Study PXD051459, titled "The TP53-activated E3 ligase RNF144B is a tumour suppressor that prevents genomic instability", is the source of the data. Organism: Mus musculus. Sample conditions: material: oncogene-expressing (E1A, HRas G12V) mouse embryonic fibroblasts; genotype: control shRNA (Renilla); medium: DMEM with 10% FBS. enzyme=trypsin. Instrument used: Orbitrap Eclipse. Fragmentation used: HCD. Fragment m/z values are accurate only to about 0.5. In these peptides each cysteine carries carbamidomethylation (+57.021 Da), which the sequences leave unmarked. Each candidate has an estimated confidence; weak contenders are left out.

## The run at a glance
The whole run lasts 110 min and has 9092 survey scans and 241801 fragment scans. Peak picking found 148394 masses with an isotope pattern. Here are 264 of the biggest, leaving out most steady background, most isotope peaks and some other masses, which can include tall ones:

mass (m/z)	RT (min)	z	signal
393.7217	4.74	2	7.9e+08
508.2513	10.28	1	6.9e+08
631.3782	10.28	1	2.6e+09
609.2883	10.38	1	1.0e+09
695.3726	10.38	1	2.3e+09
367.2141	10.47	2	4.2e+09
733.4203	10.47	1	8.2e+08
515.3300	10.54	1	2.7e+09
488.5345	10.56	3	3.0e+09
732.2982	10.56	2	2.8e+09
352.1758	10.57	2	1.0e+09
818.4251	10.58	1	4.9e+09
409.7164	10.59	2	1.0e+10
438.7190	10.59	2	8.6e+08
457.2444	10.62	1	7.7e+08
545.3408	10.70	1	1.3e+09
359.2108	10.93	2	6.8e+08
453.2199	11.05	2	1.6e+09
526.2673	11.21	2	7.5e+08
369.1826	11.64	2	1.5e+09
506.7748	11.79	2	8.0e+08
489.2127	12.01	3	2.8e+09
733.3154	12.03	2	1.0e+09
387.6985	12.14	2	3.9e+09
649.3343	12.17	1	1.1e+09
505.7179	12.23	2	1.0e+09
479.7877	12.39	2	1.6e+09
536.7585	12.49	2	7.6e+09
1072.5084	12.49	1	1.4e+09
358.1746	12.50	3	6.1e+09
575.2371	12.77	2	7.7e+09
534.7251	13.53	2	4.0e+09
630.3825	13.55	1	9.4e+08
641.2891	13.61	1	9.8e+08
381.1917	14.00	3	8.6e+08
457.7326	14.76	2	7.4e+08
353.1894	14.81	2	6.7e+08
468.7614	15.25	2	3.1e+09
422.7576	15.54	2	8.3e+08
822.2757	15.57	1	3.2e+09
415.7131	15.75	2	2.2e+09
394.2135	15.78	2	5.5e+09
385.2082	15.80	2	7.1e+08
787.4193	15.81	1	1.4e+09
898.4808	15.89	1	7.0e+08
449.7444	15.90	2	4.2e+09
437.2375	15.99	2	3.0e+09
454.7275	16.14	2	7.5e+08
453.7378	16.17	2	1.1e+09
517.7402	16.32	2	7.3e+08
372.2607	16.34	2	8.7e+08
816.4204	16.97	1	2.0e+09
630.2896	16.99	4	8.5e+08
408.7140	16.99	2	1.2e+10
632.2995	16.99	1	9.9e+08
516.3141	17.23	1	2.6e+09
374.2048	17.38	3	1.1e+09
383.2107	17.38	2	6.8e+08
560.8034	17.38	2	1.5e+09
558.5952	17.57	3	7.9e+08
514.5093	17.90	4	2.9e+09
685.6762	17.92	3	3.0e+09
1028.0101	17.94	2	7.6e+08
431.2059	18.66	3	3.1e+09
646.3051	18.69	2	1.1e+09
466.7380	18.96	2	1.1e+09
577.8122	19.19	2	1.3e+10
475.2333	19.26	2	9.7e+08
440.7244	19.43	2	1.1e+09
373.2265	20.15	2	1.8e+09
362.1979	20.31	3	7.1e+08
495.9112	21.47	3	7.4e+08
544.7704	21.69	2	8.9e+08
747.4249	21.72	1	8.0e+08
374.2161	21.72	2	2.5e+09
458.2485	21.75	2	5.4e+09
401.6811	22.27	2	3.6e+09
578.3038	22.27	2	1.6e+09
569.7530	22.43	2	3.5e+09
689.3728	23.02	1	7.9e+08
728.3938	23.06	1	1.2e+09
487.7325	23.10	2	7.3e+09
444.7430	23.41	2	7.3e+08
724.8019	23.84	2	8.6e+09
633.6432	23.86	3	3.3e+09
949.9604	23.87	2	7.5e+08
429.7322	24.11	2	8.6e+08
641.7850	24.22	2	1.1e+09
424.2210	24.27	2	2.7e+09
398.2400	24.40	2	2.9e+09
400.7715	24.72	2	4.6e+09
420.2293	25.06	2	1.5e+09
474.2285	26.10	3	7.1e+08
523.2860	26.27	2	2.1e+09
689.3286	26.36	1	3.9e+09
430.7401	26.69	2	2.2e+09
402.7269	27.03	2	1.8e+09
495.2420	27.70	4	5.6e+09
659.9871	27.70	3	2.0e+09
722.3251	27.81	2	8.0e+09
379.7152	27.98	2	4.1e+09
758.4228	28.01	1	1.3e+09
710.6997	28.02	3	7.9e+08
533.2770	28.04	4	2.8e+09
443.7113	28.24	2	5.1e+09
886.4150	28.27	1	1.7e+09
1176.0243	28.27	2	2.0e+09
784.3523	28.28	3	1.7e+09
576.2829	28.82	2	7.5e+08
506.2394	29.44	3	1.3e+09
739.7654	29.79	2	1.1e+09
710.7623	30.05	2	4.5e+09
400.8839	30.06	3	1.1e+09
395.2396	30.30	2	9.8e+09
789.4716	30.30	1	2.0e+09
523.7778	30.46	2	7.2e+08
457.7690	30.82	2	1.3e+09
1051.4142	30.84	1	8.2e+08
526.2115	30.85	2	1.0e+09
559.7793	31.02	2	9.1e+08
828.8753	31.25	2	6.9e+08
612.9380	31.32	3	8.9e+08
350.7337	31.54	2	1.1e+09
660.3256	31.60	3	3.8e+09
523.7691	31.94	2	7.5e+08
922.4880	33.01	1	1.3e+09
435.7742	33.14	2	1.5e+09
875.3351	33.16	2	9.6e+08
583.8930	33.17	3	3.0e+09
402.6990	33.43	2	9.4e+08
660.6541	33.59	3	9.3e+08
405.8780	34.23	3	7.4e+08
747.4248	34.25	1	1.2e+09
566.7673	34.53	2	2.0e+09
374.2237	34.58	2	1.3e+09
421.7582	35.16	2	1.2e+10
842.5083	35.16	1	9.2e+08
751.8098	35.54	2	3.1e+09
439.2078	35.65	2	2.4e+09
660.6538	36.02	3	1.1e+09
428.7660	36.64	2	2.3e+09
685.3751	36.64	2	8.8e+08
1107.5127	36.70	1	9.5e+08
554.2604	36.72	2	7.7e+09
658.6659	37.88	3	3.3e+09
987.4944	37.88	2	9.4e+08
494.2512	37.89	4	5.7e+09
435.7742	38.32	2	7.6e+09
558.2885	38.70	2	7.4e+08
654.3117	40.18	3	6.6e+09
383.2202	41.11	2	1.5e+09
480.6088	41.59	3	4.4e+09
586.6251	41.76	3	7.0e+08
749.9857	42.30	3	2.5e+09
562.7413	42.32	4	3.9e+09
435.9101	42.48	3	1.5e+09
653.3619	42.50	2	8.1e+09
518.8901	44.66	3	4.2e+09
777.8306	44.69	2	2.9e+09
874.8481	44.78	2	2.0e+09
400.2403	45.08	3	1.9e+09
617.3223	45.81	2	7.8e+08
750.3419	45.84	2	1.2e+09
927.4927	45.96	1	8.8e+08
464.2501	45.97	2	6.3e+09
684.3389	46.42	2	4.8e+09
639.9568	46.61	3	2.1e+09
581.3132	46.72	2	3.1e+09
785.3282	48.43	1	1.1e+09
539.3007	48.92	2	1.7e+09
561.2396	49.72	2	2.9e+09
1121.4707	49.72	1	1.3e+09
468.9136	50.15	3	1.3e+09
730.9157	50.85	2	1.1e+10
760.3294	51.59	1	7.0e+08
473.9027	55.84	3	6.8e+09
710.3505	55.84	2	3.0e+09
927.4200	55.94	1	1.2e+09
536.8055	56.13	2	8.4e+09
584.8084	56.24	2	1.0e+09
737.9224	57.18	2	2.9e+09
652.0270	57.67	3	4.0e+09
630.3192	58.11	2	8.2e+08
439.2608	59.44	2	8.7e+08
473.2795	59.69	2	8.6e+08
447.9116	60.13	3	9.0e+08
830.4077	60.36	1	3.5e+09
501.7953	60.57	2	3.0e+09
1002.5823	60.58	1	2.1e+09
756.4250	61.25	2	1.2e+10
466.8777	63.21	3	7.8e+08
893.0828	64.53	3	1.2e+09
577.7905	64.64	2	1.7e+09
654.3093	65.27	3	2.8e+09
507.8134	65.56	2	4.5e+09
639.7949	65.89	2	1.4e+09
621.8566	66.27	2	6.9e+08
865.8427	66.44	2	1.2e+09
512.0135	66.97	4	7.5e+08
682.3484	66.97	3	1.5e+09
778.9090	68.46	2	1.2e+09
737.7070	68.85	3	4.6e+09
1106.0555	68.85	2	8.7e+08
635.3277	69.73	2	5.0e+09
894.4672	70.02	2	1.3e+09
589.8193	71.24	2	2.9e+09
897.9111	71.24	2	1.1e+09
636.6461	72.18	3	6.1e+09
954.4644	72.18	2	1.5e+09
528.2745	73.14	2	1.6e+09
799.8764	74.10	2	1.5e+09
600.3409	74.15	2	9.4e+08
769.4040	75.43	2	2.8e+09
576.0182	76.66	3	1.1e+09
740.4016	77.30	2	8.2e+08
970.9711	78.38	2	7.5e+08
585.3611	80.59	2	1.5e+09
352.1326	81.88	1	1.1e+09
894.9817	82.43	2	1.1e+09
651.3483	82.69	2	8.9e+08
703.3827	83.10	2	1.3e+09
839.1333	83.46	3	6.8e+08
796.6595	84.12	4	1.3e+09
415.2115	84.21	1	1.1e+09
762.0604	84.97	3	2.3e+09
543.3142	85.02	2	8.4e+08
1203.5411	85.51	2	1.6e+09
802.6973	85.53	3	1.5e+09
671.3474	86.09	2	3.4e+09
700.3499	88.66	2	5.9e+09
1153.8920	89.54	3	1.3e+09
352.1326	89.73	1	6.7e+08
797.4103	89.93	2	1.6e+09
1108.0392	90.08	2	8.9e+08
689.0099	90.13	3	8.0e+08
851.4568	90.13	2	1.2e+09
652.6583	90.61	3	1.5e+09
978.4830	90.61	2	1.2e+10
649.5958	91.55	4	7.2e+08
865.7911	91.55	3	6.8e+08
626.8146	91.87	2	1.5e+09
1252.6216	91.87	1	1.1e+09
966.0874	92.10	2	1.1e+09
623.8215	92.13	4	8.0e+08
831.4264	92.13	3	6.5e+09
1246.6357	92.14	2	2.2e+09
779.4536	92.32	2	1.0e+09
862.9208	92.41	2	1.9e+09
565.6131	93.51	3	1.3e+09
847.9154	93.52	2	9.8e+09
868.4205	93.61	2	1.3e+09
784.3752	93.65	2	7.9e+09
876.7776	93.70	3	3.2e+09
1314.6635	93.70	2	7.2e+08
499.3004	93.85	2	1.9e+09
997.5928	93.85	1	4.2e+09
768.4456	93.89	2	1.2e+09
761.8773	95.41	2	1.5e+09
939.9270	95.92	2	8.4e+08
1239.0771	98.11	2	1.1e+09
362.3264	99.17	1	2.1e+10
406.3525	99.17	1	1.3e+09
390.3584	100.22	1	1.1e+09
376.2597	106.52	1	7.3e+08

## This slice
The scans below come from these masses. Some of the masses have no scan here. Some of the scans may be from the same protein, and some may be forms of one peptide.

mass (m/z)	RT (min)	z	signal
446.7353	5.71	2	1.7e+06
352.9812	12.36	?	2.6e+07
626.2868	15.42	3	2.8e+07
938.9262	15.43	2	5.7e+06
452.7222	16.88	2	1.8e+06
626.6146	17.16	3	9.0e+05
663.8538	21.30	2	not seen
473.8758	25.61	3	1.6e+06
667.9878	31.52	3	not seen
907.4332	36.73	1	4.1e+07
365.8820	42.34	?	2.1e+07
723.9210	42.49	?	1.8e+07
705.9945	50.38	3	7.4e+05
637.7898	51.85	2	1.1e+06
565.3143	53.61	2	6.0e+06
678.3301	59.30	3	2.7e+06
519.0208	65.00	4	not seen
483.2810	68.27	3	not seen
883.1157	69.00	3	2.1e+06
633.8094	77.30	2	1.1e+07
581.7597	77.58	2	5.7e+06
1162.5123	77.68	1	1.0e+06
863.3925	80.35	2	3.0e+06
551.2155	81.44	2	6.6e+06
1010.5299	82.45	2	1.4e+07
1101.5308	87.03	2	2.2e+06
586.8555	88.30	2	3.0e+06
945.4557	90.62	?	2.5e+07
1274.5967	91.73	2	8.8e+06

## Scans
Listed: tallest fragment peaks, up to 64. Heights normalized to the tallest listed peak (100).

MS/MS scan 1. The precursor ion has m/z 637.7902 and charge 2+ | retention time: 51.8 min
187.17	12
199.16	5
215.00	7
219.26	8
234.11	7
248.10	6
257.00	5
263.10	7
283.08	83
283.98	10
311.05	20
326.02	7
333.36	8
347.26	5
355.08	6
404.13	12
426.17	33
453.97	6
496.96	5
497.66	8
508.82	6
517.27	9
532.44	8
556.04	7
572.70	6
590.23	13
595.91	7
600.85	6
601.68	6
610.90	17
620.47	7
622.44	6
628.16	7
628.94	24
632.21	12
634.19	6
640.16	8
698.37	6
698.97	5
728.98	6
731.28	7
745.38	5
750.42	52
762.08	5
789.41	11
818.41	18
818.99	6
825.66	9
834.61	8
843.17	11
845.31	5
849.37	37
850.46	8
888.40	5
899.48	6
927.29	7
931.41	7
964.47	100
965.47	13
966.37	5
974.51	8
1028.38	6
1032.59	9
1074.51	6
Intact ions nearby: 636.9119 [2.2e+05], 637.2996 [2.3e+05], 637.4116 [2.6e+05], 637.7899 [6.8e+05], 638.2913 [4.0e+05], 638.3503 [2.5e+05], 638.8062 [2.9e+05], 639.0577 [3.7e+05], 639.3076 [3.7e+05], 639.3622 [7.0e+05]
Leading candidate: YFDVCADAVSK - 0.99
Peak assignments: 234.11 [y2], 283.08 [a2], 311.05 [b2], 333.36 [y3], 404.13 [y4], 426.17 [b3], 590.23 [y6], 628.94 [parent-18^2], 750.42 [y7], 849.37 [y8], 850.46 [y8+i], 964.47 [y9], 965.47 [y9+i]

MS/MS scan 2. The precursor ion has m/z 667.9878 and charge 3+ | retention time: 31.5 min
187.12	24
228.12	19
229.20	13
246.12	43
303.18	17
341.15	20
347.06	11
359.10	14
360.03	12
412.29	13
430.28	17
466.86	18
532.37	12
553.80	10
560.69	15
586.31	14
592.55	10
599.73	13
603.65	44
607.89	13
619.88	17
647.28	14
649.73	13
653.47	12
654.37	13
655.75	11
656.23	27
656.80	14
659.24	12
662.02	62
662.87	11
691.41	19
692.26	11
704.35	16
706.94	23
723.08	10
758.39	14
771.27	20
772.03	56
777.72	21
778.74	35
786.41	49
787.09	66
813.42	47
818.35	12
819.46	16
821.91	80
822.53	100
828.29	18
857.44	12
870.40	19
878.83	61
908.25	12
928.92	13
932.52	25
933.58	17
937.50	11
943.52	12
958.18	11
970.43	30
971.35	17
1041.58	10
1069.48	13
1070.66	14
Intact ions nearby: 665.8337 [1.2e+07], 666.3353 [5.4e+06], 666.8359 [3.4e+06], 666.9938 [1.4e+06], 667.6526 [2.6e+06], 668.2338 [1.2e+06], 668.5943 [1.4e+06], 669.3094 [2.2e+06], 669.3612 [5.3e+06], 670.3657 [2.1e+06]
Leading candidate: TEKAMELEHKDFETHR as its M+1 isotope - 0.70
Peak assignments: 341.15 [b3-18], 359.10 [b3], 412.29 [b4-18], 430.28 [b4], 466.86 [b8^2 or y7^2], 599.73 [y9^2 or b10^2], 656.23 [y10^2], 662.02 [parent-18^3], 786.41 [y12^2], 821.91 [y13^2], 932.52 [y7 or b8], 1069.48 [y8 or b9]

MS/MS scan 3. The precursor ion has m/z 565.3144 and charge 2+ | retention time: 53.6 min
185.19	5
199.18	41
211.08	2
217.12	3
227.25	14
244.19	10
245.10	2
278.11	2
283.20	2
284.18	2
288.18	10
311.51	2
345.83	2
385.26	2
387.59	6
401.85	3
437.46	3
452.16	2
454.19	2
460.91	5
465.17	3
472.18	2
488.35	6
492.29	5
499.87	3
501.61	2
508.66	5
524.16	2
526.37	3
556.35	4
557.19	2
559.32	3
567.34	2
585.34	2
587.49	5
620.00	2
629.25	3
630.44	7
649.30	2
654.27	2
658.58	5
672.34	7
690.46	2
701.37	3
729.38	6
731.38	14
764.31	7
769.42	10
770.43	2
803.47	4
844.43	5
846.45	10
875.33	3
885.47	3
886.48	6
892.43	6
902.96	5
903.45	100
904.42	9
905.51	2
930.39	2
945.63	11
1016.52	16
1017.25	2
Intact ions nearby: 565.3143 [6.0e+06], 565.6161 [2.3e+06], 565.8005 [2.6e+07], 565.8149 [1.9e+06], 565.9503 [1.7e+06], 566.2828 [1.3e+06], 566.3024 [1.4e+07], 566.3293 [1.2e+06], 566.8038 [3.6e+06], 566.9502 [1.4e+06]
Leading candidate: IIGN(+0.98)TENLVR - 0.99
Peak assignments: 199.18 [a2], 227.25 [b2], 284.18 [b3], 556.35 [parent-18^2], 629.25 [b6], 630.44 [y5], 731.38 [y6], 846.45 [y7], 885.47 [y8-18], 886.48 [y8-17], 903.45 [y8], 904.42 [y8+i], 1016.52 [y9]

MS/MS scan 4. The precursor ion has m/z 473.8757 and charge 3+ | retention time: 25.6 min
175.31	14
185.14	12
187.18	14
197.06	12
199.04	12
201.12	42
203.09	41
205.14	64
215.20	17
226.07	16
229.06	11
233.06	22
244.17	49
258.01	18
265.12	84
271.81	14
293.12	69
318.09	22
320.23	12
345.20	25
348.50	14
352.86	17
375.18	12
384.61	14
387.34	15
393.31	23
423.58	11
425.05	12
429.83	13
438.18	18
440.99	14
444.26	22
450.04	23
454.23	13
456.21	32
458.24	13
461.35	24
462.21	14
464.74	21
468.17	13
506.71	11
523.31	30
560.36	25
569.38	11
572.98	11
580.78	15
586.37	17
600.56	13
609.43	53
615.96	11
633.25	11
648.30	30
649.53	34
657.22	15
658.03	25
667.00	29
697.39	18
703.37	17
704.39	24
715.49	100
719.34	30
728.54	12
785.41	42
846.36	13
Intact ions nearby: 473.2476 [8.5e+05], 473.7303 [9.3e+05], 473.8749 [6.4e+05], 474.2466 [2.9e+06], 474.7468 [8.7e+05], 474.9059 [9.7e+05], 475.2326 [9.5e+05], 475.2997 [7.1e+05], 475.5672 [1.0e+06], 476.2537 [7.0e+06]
Leading candidate: SDGDFLHNTN(+0.98)GNK - 0.70 or SDGDFLHN(+0.98)TNGNK - 0.25
Peak assignments under the best match: 185.14 [b2-18], 203.09 [b2], 318.09 [y3 or b6^2], 375.18 [b4], 393.31 [y7^2], 450.04 [y8^2], 468.17 [parent-18^3], 523.31 [y9^2], 609.43 [y11^2], 648.30 [y6], 667.00 [y12^2], 785.41 [y7]

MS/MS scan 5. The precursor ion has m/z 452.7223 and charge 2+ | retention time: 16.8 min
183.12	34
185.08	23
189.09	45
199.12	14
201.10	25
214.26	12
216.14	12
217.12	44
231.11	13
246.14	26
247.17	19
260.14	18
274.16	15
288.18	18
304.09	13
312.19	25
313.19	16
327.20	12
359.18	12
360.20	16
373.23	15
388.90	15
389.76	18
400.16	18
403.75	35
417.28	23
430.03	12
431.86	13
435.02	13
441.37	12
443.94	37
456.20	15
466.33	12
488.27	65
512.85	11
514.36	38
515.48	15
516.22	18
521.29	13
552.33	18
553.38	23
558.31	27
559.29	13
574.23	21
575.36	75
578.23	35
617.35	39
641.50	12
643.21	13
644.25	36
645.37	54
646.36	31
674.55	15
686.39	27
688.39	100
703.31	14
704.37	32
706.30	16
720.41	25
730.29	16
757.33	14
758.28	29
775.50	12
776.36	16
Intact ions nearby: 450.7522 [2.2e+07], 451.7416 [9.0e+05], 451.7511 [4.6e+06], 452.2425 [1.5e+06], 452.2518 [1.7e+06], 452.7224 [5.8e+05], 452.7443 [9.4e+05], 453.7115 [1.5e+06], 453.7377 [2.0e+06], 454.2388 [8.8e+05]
Leading candidate: SEAEALER - 0.99
Peak assignments: 189.09 [a2], 199.12 [b2-18], 217.12 [b2], 260.14 [a3], 288.18 [b3], 304.09 [y2], 417.28 [y3], 443.94 [parent-18^2], 488.27 [y4], 617.35 [y5], 688.39 [y6], 730.29 [b7]

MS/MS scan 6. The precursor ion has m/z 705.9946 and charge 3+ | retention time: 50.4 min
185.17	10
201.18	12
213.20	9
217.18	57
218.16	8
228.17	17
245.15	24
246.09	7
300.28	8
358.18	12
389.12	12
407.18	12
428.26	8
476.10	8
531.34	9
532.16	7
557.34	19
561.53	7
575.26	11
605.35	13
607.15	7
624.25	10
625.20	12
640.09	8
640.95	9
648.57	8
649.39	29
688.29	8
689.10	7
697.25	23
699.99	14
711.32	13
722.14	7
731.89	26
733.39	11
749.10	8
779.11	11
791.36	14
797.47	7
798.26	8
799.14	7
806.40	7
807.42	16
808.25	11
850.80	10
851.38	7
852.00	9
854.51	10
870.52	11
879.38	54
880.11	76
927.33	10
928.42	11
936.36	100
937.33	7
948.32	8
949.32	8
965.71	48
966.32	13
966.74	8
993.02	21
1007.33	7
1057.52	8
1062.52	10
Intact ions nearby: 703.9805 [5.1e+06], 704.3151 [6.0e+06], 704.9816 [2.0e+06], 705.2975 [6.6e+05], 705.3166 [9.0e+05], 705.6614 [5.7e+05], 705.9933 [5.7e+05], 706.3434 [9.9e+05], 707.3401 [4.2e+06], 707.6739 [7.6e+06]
Leading candidate: MLLGSGLEQEEHADETAER as its M+1 isotope - 0.99
Peak assignments: 217.18 [a2], 245.15 [b2], 358.18 [b3], 476.10 [y4], 531.34 [a6], 605.35 [y5], 699.99 [parent-18^3], 779.11 [y13^2], 791.36 [y7], 807.42 [y14^2], 850.80 [y15^2], 879.38 [y16^2], 928.42 [y8], 936.36 [y17^2], 1057.52 [y9]

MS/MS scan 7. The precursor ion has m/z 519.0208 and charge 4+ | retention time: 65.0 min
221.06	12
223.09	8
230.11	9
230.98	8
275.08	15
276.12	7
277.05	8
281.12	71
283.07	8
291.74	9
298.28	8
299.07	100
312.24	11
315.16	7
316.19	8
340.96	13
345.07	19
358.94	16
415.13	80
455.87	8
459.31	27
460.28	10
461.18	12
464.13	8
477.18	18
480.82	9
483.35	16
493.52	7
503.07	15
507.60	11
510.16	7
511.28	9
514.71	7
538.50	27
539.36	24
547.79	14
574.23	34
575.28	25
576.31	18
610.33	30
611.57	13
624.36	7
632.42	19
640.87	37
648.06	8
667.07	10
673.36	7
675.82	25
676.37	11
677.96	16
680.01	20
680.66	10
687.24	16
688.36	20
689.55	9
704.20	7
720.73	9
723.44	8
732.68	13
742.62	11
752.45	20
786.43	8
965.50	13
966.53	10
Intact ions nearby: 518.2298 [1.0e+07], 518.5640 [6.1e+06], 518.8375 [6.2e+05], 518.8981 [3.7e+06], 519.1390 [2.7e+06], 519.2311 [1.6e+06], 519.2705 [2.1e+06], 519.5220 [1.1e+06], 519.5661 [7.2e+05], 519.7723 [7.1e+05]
Leading candidate: DSHGNVIENAHLLTLFHR - 0.99
Peak assignments: 312.24 [y2], 459.31 [y3], 460.28 [y3+i], 511.28 [b5], 514.71 [parent-18^4], 610.33 [b6], 624.36 [y16^3], 673.36 [y5], 675.82 [y11^2], 723.44 [b7], 732.68 [y12^2], 786.43 [y6]

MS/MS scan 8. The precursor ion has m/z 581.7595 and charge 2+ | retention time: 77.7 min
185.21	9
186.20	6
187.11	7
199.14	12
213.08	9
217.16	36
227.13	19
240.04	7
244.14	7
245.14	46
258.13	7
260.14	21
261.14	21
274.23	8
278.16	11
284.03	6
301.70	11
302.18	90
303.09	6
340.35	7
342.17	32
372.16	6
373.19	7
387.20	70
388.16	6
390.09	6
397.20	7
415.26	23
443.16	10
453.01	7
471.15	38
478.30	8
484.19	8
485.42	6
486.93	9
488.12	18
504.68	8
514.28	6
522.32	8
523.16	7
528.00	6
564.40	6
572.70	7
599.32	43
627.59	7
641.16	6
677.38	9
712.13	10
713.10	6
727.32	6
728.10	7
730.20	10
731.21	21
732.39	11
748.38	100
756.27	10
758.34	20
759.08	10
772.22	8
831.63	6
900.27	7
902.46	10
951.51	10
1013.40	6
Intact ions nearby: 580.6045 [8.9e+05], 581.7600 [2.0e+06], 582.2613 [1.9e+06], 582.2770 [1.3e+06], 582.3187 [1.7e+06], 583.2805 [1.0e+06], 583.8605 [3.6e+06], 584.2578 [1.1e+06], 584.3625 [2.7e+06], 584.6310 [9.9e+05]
Leading candidate: IMGIPEDEQM - 0.99
Peak assignments: 217.16 [a2], 227.13 [b2-18], 245.14 [b2], 260.14 [y2-18], 274.23 [a3], 278.16 [y2], 302.18 [b3], 387.20 [a4], 390.09 [y3-17], 397.20 [b4-18], 415.26 [b4], 522.32 [y4], 730.20 [y6-18], 731.21 [y6-17], 732.39 [y6-17+i], 748.38 [y6], 756.27 [b7], 1013.40 [b9]

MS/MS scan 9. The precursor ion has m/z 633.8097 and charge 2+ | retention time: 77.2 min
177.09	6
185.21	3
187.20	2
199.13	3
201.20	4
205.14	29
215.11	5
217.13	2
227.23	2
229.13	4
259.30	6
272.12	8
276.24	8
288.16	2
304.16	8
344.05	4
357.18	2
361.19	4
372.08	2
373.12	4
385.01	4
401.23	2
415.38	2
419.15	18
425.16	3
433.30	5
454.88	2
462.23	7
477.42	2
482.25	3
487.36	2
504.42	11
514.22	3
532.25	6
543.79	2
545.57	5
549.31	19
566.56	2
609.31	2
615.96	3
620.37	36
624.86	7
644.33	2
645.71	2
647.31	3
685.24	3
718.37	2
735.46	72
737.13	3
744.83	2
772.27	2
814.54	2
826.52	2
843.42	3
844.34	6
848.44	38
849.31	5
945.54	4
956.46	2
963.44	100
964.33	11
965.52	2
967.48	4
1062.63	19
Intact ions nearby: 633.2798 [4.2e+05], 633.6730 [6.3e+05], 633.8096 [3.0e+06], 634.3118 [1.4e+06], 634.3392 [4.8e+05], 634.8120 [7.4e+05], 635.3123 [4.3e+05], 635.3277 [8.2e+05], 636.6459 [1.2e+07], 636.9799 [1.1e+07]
Leading candidate: FGVDLDASTWR - 0.99
Peak assignments: 177.09 [a2], 187.20 [b2-18], 205.14 [b2], 276.24 [a3], 304.16 [b3], 361.19 [y2], 401.23 [b4-18], 419.15 [b4], 462.23 [y3], 482.25 [y8^2], 514.22 [b5-18], 549.31 [y4], 620.37 [y5], 647.31 [b6], 735.46 [y6], 848.44 [y7], 849.31 [y7+i], 945.54 [y8-18], 963.44 [y8], 964.33 [y8+i], 1062.63 [y9]

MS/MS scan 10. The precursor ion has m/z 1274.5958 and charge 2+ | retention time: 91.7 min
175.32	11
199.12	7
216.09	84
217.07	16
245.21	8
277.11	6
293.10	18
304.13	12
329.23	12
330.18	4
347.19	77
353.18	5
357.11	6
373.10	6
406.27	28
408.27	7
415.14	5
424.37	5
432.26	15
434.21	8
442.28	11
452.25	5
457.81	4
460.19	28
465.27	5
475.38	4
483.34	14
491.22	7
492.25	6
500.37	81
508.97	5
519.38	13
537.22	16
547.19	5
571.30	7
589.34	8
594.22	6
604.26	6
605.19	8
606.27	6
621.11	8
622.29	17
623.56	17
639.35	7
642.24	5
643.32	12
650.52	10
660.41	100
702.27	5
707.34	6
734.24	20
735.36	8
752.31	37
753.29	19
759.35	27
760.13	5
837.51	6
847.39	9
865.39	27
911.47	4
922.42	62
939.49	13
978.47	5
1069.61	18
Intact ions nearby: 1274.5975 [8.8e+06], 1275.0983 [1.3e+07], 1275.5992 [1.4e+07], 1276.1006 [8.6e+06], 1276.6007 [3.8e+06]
Leading candidate: SQMIYEIIDNSQGFYVCPVER - 0.99
Peak assignments: 199.12 [b2-17], 216.09 [b2], 304.13 [y2], 329.23 [b3-18], 347.19 [b3], 432.26 [a4], 442.28 [b4-18], 460.19 [b4], 483.34 [y4-17], 500.37 [y4], 605.19 [b5-18], 642.24 [y5-18], 643.32 [y5-17], 660.41 [y5], 734.24 [b6-18], 752.31 [b6], 753.29 [b6+i], 759.35 [y6], 837.51 [a7], 847.39 [b7-18], 865.39 [b7], 922.42 [y7], 978.47 [b8], 1069.61 [y8]

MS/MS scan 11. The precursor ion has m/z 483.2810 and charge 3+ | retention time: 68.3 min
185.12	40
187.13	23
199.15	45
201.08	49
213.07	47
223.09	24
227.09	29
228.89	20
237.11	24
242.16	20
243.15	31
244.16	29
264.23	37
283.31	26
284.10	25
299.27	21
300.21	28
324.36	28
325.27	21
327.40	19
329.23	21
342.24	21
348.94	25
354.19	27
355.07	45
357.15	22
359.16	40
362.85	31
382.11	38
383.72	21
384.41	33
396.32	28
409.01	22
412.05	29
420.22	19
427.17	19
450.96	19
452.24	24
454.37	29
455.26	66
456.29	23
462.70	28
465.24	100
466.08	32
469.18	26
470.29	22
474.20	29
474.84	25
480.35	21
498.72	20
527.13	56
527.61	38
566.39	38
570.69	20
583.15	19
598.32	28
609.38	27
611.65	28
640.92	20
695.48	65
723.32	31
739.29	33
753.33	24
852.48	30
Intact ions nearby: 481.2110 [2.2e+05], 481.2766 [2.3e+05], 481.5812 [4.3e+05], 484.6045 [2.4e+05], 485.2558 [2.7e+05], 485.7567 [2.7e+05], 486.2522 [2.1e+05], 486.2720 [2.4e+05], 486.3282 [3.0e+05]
Leading candidate: ALVDLAVAPAPAPSR - 0.99
Peak assignments: 185.12 [b2], 264.23 [y5^2], 359.16 [y3], 383.72 [y8^2], 527.13 [y5], 583.15 [y12^2 or b6], 598.32 [y6], 695.48 [y7], 753.33 [b8]

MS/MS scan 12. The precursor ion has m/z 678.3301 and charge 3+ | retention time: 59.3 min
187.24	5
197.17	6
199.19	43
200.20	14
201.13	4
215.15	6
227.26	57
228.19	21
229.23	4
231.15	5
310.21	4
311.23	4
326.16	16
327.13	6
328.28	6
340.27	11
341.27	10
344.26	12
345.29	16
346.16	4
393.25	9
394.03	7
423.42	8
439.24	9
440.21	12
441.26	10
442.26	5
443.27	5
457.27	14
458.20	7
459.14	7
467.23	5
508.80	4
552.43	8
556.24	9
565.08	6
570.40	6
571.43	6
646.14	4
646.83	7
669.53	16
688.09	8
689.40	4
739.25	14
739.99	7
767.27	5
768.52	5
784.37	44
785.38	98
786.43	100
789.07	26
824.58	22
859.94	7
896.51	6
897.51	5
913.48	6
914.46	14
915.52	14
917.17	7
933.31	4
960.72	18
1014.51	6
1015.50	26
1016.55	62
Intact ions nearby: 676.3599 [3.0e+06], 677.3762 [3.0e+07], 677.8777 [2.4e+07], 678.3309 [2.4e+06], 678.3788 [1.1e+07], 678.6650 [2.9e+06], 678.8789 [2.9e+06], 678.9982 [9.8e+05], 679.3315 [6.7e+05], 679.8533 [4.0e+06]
Leading candidate: ISNAAVSVN(+0.98)DHSALAQFCK - 0.40 or ISNAAVSVNDHSALAQ(+0.98)FCK - 0.40
Peak assignments under the best match: 393.25 [y10^3], 439.24 [b5-18], 440.21 [b5-17], 457.27 [b5], 556.24 [b6], 739.25 [y13^2], 789.07 [y14^2], 824.58 [y15^2], 859.94 [y16^2], 917.17 [y17^2], 960.72 [y18^2]

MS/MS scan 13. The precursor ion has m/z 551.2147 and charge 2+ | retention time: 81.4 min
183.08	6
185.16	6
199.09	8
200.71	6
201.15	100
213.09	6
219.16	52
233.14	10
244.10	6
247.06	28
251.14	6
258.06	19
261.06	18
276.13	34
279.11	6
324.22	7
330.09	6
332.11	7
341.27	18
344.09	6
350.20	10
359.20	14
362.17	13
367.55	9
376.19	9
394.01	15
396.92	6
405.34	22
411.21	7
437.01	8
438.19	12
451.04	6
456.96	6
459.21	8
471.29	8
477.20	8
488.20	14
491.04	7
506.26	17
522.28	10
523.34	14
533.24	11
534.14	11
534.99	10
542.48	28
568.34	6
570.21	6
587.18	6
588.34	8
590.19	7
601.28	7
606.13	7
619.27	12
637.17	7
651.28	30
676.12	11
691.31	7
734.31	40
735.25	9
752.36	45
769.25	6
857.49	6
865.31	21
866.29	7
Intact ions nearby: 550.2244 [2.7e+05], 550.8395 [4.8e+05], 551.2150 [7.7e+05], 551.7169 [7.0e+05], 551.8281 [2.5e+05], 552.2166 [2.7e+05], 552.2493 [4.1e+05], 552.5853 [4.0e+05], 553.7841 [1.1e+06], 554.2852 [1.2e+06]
Leading candidate: DMFQETMEA - 0.99
Peak assignments: 201.15 [y2-18], 219.16 [y2 or a2], 247.06 [b2], 332.11 [y3-18], 350.20 [y3], 376.19 [b3-18], 522.28 [b4], 542.48 [parent-18^2], 651.28 [b5], 691.31 [y6-17], 734.31 [b6-18], 735.25 [b6-18+i], 752.36 [b6], 865.31 [b7-18]

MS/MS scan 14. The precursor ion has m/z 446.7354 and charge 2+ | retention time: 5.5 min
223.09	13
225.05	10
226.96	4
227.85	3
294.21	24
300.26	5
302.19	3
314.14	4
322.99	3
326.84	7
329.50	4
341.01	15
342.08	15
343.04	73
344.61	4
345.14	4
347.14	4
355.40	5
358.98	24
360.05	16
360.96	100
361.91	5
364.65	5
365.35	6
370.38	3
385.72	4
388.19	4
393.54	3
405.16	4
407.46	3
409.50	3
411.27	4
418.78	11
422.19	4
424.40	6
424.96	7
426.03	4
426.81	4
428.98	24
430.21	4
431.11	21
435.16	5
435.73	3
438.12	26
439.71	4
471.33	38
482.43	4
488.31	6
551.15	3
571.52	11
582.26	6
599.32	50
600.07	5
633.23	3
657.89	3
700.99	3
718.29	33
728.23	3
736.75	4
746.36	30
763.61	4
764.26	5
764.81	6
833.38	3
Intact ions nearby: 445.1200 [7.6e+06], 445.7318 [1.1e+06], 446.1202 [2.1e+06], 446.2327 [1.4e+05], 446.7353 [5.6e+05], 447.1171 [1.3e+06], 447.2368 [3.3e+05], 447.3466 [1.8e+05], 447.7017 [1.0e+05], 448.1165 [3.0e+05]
Leading candidate: RNAEQFK - 0.95
Peak assignments: 294.21 [y2], 314.14 [a3], 342.08 [b3], 422.19 [y3], 471.33 [b4], 582.26 [b5-17], 599.32 [b5], 746.36 [b6]

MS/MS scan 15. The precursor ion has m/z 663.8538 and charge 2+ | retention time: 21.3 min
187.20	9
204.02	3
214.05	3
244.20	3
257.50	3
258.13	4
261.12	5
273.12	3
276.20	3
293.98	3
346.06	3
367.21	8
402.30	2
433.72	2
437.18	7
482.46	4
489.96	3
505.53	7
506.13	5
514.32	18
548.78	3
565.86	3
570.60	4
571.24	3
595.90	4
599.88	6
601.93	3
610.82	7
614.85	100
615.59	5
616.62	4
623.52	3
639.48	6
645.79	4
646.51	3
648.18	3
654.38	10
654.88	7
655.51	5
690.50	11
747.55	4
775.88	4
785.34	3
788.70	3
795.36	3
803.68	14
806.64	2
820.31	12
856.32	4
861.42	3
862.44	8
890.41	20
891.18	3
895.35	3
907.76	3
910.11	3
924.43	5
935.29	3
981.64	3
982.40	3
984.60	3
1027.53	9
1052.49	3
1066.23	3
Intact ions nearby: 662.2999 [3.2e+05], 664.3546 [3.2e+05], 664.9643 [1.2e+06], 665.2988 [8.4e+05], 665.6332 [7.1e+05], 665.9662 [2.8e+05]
Leading candidate: SVIHSLGSAEAQK - 0.99
Peak assignments: 187.20 [b2], 514.32 [y10^2], 690.50 [y7], 803.68 [y8], 890.41 [y9], 981.64 [b10], 1027.53 [y10], 1052.49 [b11]

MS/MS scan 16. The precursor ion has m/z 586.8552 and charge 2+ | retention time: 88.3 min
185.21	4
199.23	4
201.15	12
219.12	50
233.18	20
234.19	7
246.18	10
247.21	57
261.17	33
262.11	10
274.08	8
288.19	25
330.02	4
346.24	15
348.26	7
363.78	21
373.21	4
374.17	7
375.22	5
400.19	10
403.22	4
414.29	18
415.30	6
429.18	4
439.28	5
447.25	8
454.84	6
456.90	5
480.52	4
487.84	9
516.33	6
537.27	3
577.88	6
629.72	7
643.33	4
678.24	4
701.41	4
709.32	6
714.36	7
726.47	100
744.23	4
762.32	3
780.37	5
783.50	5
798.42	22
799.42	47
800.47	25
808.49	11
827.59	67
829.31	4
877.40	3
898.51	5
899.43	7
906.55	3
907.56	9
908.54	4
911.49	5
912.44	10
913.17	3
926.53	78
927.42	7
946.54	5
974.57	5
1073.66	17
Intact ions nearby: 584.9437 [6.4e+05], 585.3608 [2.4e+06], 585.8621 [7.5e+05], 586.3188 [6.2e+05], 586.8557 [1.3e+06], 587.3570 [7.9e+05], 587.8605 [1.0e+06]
Leading candidate: VFVTPLIDLR - 0.99
Peak assignments: 219.12 [a2], 247.21 [b2], 288.19 [y2], 346.24 [b3], 363.78 [y6^2], 403.22 [y3], 414.29 [y7^2], 429.18 [b4-18], 447.25 [b4], 516.33 [y4], 577.88 [parent-18^2], 726.47 [y6], 827.59 [y7], 926.53 [y8], 927.42 [y8+i], 1073.66 [y9]

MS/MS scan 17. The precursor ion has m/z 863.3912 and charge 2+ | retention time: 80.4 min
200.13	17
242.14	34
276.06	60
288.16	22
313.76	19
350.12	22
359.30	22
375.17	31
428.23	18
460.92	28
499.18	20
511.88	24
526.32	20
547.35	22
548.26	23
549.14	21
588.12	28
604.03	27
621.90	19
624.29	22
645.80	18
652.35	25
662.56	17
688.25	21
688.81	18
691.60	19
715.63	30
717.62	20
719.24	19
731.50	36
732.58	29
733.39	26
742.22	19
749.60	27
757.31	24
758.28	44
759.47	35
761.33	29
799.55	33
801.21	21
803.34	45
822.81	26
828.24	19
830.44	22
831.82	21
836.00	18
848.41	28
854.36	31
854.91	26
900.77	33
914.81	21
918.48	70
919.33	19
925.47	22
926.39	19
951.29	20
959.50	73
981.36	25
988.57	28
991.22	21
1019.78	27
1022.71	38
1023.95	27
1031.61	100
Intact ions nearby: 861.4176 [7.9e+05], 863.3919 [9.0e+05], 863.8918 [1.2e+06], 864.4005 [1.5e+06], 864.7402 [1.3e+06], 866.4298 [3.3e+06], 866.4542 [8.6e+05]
Leading candidate: DCGQSFLDDTVIAER - 0.99
Peak assignments: 276.06 [b2], 375.17 [y3], 548.26 [b5], 688.25 [y6], 803.34 [y7], 854.36 [parent-18^2], 918.48 [y8], 919.33 [y8+i], 1031.61 [y9]

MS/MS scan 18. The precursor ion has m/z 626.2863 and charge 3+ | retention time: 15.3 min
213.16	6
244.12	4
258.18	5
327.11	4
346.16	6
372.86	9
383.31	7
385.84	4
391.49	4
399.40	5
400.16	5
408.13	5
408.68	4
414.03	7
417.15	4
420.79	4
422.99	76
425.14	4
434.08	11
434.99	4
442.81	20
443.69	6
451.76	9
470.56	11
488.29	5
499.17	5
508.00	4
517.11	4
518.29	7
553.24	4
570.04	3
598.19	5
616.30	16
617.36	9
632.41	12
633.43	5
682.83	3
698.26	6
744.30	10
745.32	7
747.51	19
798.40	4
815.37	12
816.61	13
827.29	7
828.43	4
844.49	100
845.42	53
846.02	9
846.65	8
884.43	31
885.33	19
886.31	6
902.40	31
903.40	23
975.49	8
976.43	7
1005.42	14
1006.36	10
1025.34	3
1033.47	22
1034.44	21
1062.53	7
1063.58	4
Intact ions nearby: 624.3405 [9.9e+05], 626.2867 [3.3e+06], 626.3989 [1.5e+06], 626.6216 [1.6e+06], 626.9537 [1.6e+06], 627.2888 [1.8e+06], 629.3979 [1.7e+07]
Leading candidate: ERNTDQASMPDNTAAQK - 0.99
Peak assignments: 346.16 [y3], 372.86 [b6^2], 422.99 [y8^2], 442.81 [b8-18^2], 451.76 [b8^2], 488.29 [y9^2], 518.29 [y5], 616.30 [b5], 632.41 [y6], 633.43 [y6+i], 744.30 [b6], 747.51 [y7], 798.40 [b7-17], 815.37 [b7], 844.49 [y8], 845.42 [y8+i], 884.43 [b8-18], 885.33 [b8-18+i], 902.40 [b8], 903.40 [b8+i], 975.49 [y9], 1033.47 [b9], 1062.53 [y10], 1063.58 [y10+i]

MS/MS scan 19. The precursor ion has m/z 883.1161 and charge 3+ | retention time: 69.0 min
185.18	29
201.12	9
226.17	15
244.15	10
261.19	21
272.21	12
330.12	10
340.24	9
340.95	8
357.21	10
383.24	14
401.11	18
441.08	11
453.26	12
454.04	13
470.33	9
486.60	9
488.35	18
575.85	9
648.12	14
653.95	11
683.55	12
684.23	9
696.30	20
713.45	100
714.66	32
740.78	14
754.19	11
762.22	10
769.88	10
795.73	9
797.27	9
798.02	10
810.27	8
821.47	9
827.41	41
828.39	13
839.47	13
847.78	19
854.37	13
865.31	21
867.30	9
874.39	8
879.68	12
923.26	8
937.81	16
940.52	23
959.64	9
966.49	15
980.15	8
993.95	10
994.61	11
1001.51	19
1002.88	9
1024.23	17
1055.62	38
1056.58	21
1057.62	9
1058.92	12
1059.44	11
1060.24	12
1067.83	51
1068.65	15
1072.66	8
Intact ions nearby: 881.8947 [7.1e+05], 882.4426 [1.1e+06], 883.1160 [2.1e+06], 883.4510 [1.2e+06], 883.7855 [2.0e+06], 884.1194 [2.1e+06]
Leading candidate: ALSEISESHPNSNLLDLNPQNINK - 0.99
Peak assignments: 185.18 [b2], 244.15 [y2-17 or a3], 261.19 [y2], 272.21 [b3], 357.21 [y3-17 or y6^2], 383.24 [b4-18], 470.33 [y4-18], 488.35 [y4], 713.45 [y6], 827.41 [y7], 828.39 [y7+i], 847.78 [y15^2], 854.37 [b16^2], 940.52 [y8], 1024.23 [y18^2], 1055.62 [y9], 1056.58 [y9+i], 1067.83 [y19^2]

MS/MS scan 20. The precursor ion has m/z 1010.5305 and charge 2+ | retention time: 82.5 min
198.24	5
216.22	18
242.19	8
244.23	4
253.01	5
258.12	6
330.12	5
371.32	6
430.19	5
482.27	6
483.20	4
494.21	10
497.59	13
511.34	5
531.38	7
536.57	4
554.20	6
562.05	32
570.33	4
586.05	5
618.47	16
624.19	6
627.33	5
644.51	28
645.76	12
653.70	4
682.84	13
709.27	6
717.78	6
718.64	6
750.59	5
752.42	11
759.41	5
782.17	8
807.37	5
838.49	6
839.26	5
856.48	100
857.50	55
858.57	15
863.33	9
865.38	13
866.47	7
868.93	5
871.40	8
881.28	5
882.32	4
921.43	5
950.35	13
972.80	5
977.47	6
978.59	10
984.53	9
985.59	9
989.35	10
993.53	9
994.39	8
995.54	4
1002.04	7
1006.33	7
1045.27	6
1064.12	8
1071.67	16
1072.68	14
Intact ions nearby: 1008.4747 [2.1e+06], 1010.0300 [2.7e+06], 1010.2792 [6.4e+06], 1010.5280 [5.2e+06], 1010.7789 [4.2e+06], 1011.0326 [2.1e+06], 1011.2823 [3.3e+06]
Leading candidate: TRSSVIVLQSACRGMQAR - 0.99
Peak assignments: 258.12 [b2], 531.38 [b5], 562.05 [y5], 627.33 [b6-17], 644.51 [b6], 856.48 [b8], 857.50 [b8+i], 984.53 [b9], 1071.67 [b10]

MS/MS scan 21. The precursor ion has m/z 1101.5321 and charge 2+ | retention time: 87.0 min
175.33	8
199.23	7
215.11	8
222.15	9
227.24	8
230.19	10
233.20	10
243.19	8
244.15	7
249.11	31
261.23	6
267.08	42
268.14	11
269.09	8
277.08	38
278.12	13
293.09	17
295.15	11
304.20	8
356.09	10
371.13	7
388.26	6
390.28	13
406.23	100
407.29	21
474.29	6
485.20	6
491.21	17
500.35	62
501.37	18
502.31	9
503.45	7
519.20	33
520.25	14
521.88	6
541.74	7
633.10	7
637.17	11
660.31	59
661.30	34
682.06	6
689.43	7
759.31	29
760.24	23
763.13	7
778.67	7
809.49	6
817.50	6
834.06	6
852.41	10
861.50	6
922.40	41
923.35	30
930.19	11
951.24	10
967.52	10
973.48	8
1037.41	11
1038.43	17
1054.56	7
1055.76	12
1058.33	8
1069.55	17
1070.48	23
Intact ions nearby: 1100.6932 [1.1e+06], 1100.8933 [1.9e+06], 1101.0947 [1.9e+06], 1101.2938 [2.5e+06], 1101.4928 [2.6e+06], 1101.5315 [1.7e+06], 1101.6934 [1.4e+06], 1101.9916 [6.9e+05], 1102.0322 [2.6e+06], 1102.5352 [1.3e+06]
Relative to scan 10, the neutral mass is about 346.13 Da lighter. Recurring here: that scan's y2, y4, y5, y6, y7 and y8. Moved by the same mass: that scan's b6 to 406.23 (b3 here), b7 to 519.20 (b4 here).
Leading candidate: IYEIIDNSQGFYVCPVER - 0.99
Peak assignments: 175.33 [y1], 249.11 [a2], 277.08 [b2], 304.20 [y2], 388.26 [b3-18], 406.23 [b3], 407.29 [b3+i], 491.21 [a4], 500.35 [y4], 519.20 [b4], 520.25 [b4+i], 660.31 [y5], 759.31 [y6], 861.50 [b7], 922.40 [y7], 923.35 [y7+i], 1069.55 [y8]

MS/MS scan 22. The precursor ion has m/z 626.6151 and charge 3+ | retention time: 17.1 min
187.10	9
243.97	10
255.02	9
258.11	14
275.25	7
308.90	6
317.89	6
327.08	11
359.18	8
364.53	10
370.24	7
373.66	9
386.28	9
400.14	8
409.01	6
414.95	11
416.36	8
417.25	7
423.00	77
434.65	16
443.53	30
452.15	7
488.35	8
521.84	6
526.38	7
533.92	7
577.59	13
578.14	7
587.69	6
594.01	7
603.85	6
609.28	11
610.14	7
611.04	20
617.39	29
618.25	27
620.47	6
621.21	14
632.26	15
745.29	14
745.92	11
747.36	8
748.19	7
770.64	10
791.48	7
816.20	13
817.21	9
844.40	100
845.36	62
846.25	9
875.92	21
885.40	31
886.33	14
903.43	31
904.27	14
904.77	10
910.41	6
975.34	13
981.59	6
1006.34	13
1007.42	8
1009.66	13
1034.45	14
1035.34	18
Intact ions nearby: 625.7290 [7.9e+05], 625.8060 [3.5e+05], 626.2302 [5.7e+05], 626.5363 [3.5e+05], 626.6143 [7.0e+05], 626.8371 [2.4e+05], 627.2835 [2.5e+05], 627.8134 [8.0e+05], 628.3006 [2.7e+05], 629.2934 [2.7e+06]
Relative to scan 18, the neutral mass is about 0.99 Da heavier. Recurring here: scan 18's b8^2, y6, y7, y8, y8^2, y9 and y9^2.
Leading candidate: ERN(+0.98)TDQASMPDNTAAQK - 0.80
Peak assignments: 258.11 [a2 or y2-17], 275.25 [y2], 423.00 [y8^2], 452.15 [b8^2], 488.35 [y9^2], 617.39 [b5], 632.26 [y6], 745.29 [b6], 747.36 [y7], 816.20 [b7], 844.40 [y8], 845.36 [y8+i], 885.40 [b8-18], 886.33 [b8-18+i], 903.43 [b8], 904.27 [b8+i], 975.34 [y9], 1034.45 [b9]

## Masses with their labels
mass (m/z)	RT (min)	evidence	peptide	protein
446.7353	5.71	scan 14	RNAEQFK	Myh9
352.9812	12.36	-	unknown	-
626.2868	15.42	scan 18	ERNTDQASMPDNTAAQK	Myh9 (or a close relative)
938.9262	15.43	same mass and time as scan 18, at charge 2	ERNTDQASMPDNTAAQK	Myh9 (or a close relative)
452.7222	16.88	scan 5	SEAEALER	Ofd1
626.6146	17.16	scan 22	ERN(+0.98)TDQASMPDNTAAQK (uncertain)	Myh9 (or a close relative), if the peptide is right
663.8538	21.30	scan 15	SVIHSLGSAEAQK	Peg3
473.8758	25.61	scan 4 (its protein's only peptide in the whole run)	SDGDFLHNTN(+0.98)GNK (site uncertain)	Cert1 (rests on one peptide)
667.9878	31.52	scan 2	TEKAMELEHKDFETHR as its M+1 isotope (uncertain)	Ofd1, if the peptide is right
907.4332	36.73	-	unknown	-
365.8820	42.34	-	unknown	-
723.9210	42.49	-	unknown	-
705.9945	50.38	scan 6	MLLGSGLEQEEHADETAER as its M+1 isotope	Ercc5
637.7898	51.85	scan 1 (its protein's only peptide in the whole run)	YFDVCADAVSK	Cert1 (rests on one peptide)
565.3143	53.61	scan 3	IIGN(+0.98)TENLVR	Psat1
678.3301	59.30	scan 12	ISNAAVSVN(+0.98)DHSALAQFCK (only a guess)	Gart, if the peptide is right
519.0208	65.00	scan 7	DSHGNVIENAHLLTLFHR	Ercc5
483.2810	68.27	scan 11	ALVDLAVAPAPAPSR	Hgh1
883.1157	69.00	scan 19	ALSEISESHPNSNLLDLNPQNINK	Ap2b1
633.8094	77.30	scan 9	FGVDLDASTWR	Gart
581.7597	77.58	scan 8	IMGIPEDEQM	Myh9
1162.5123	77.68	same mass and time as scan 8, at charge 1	IMGIPEDEQM	Myh9
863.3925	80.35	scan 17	DCGQSFLDDTVIAER	Peg3
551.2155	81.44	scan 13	DMFQETMEA	Myh9
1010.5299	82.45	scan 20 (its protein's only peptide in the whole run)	TRSSVIVLQSACRGMQAR	Aspm (rests on one peptide)
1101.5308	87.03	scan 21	IYEIIDNSQGFYVCPVER	Psat1
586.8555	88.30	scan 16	VFVTPLIDLR	Msh2
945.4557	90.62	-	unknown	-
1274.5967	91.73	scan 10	SQMIYEIIDNSQGFYVCPVER	Psat1

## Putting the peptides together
- Scans 1 and 4: 2 peptides of Ceramide transfer protein (Cert1, Q9EQG9). These scans cover residues 181-191 and 212-224 of its 624 residues.
- Scans 3, 10 and 21: 3 peptides of Phosphoserine aminotransferase (Psat1, Q99K85). These scans cover residues 52-61 and 275-295 of its 370 residues.
- Scans 6 and 7: 2 peptides of DNA excision repair protein ERCC-5 (Ercc5, P35689). These scans cover residues 44-61 and 414-432 of its 1170 residues.
- Scans 8, 13, 14 and 18: 4 peptides of Myosin-9 (Myh9, Q8VDD5). These scans cover residues 317-325, 328-337, 357-373 and 1856-1862 of its 1960 residues. 1 of the peptides could also come from a close relative. Scan 22 may belong here too.
- Scans 15 and 17: 2 peptides of Paternally-expressed gene 3 protein (Peg3, Q3URU2). These scans cover residues 663-675 and 1321-1335 of its 1571 residues.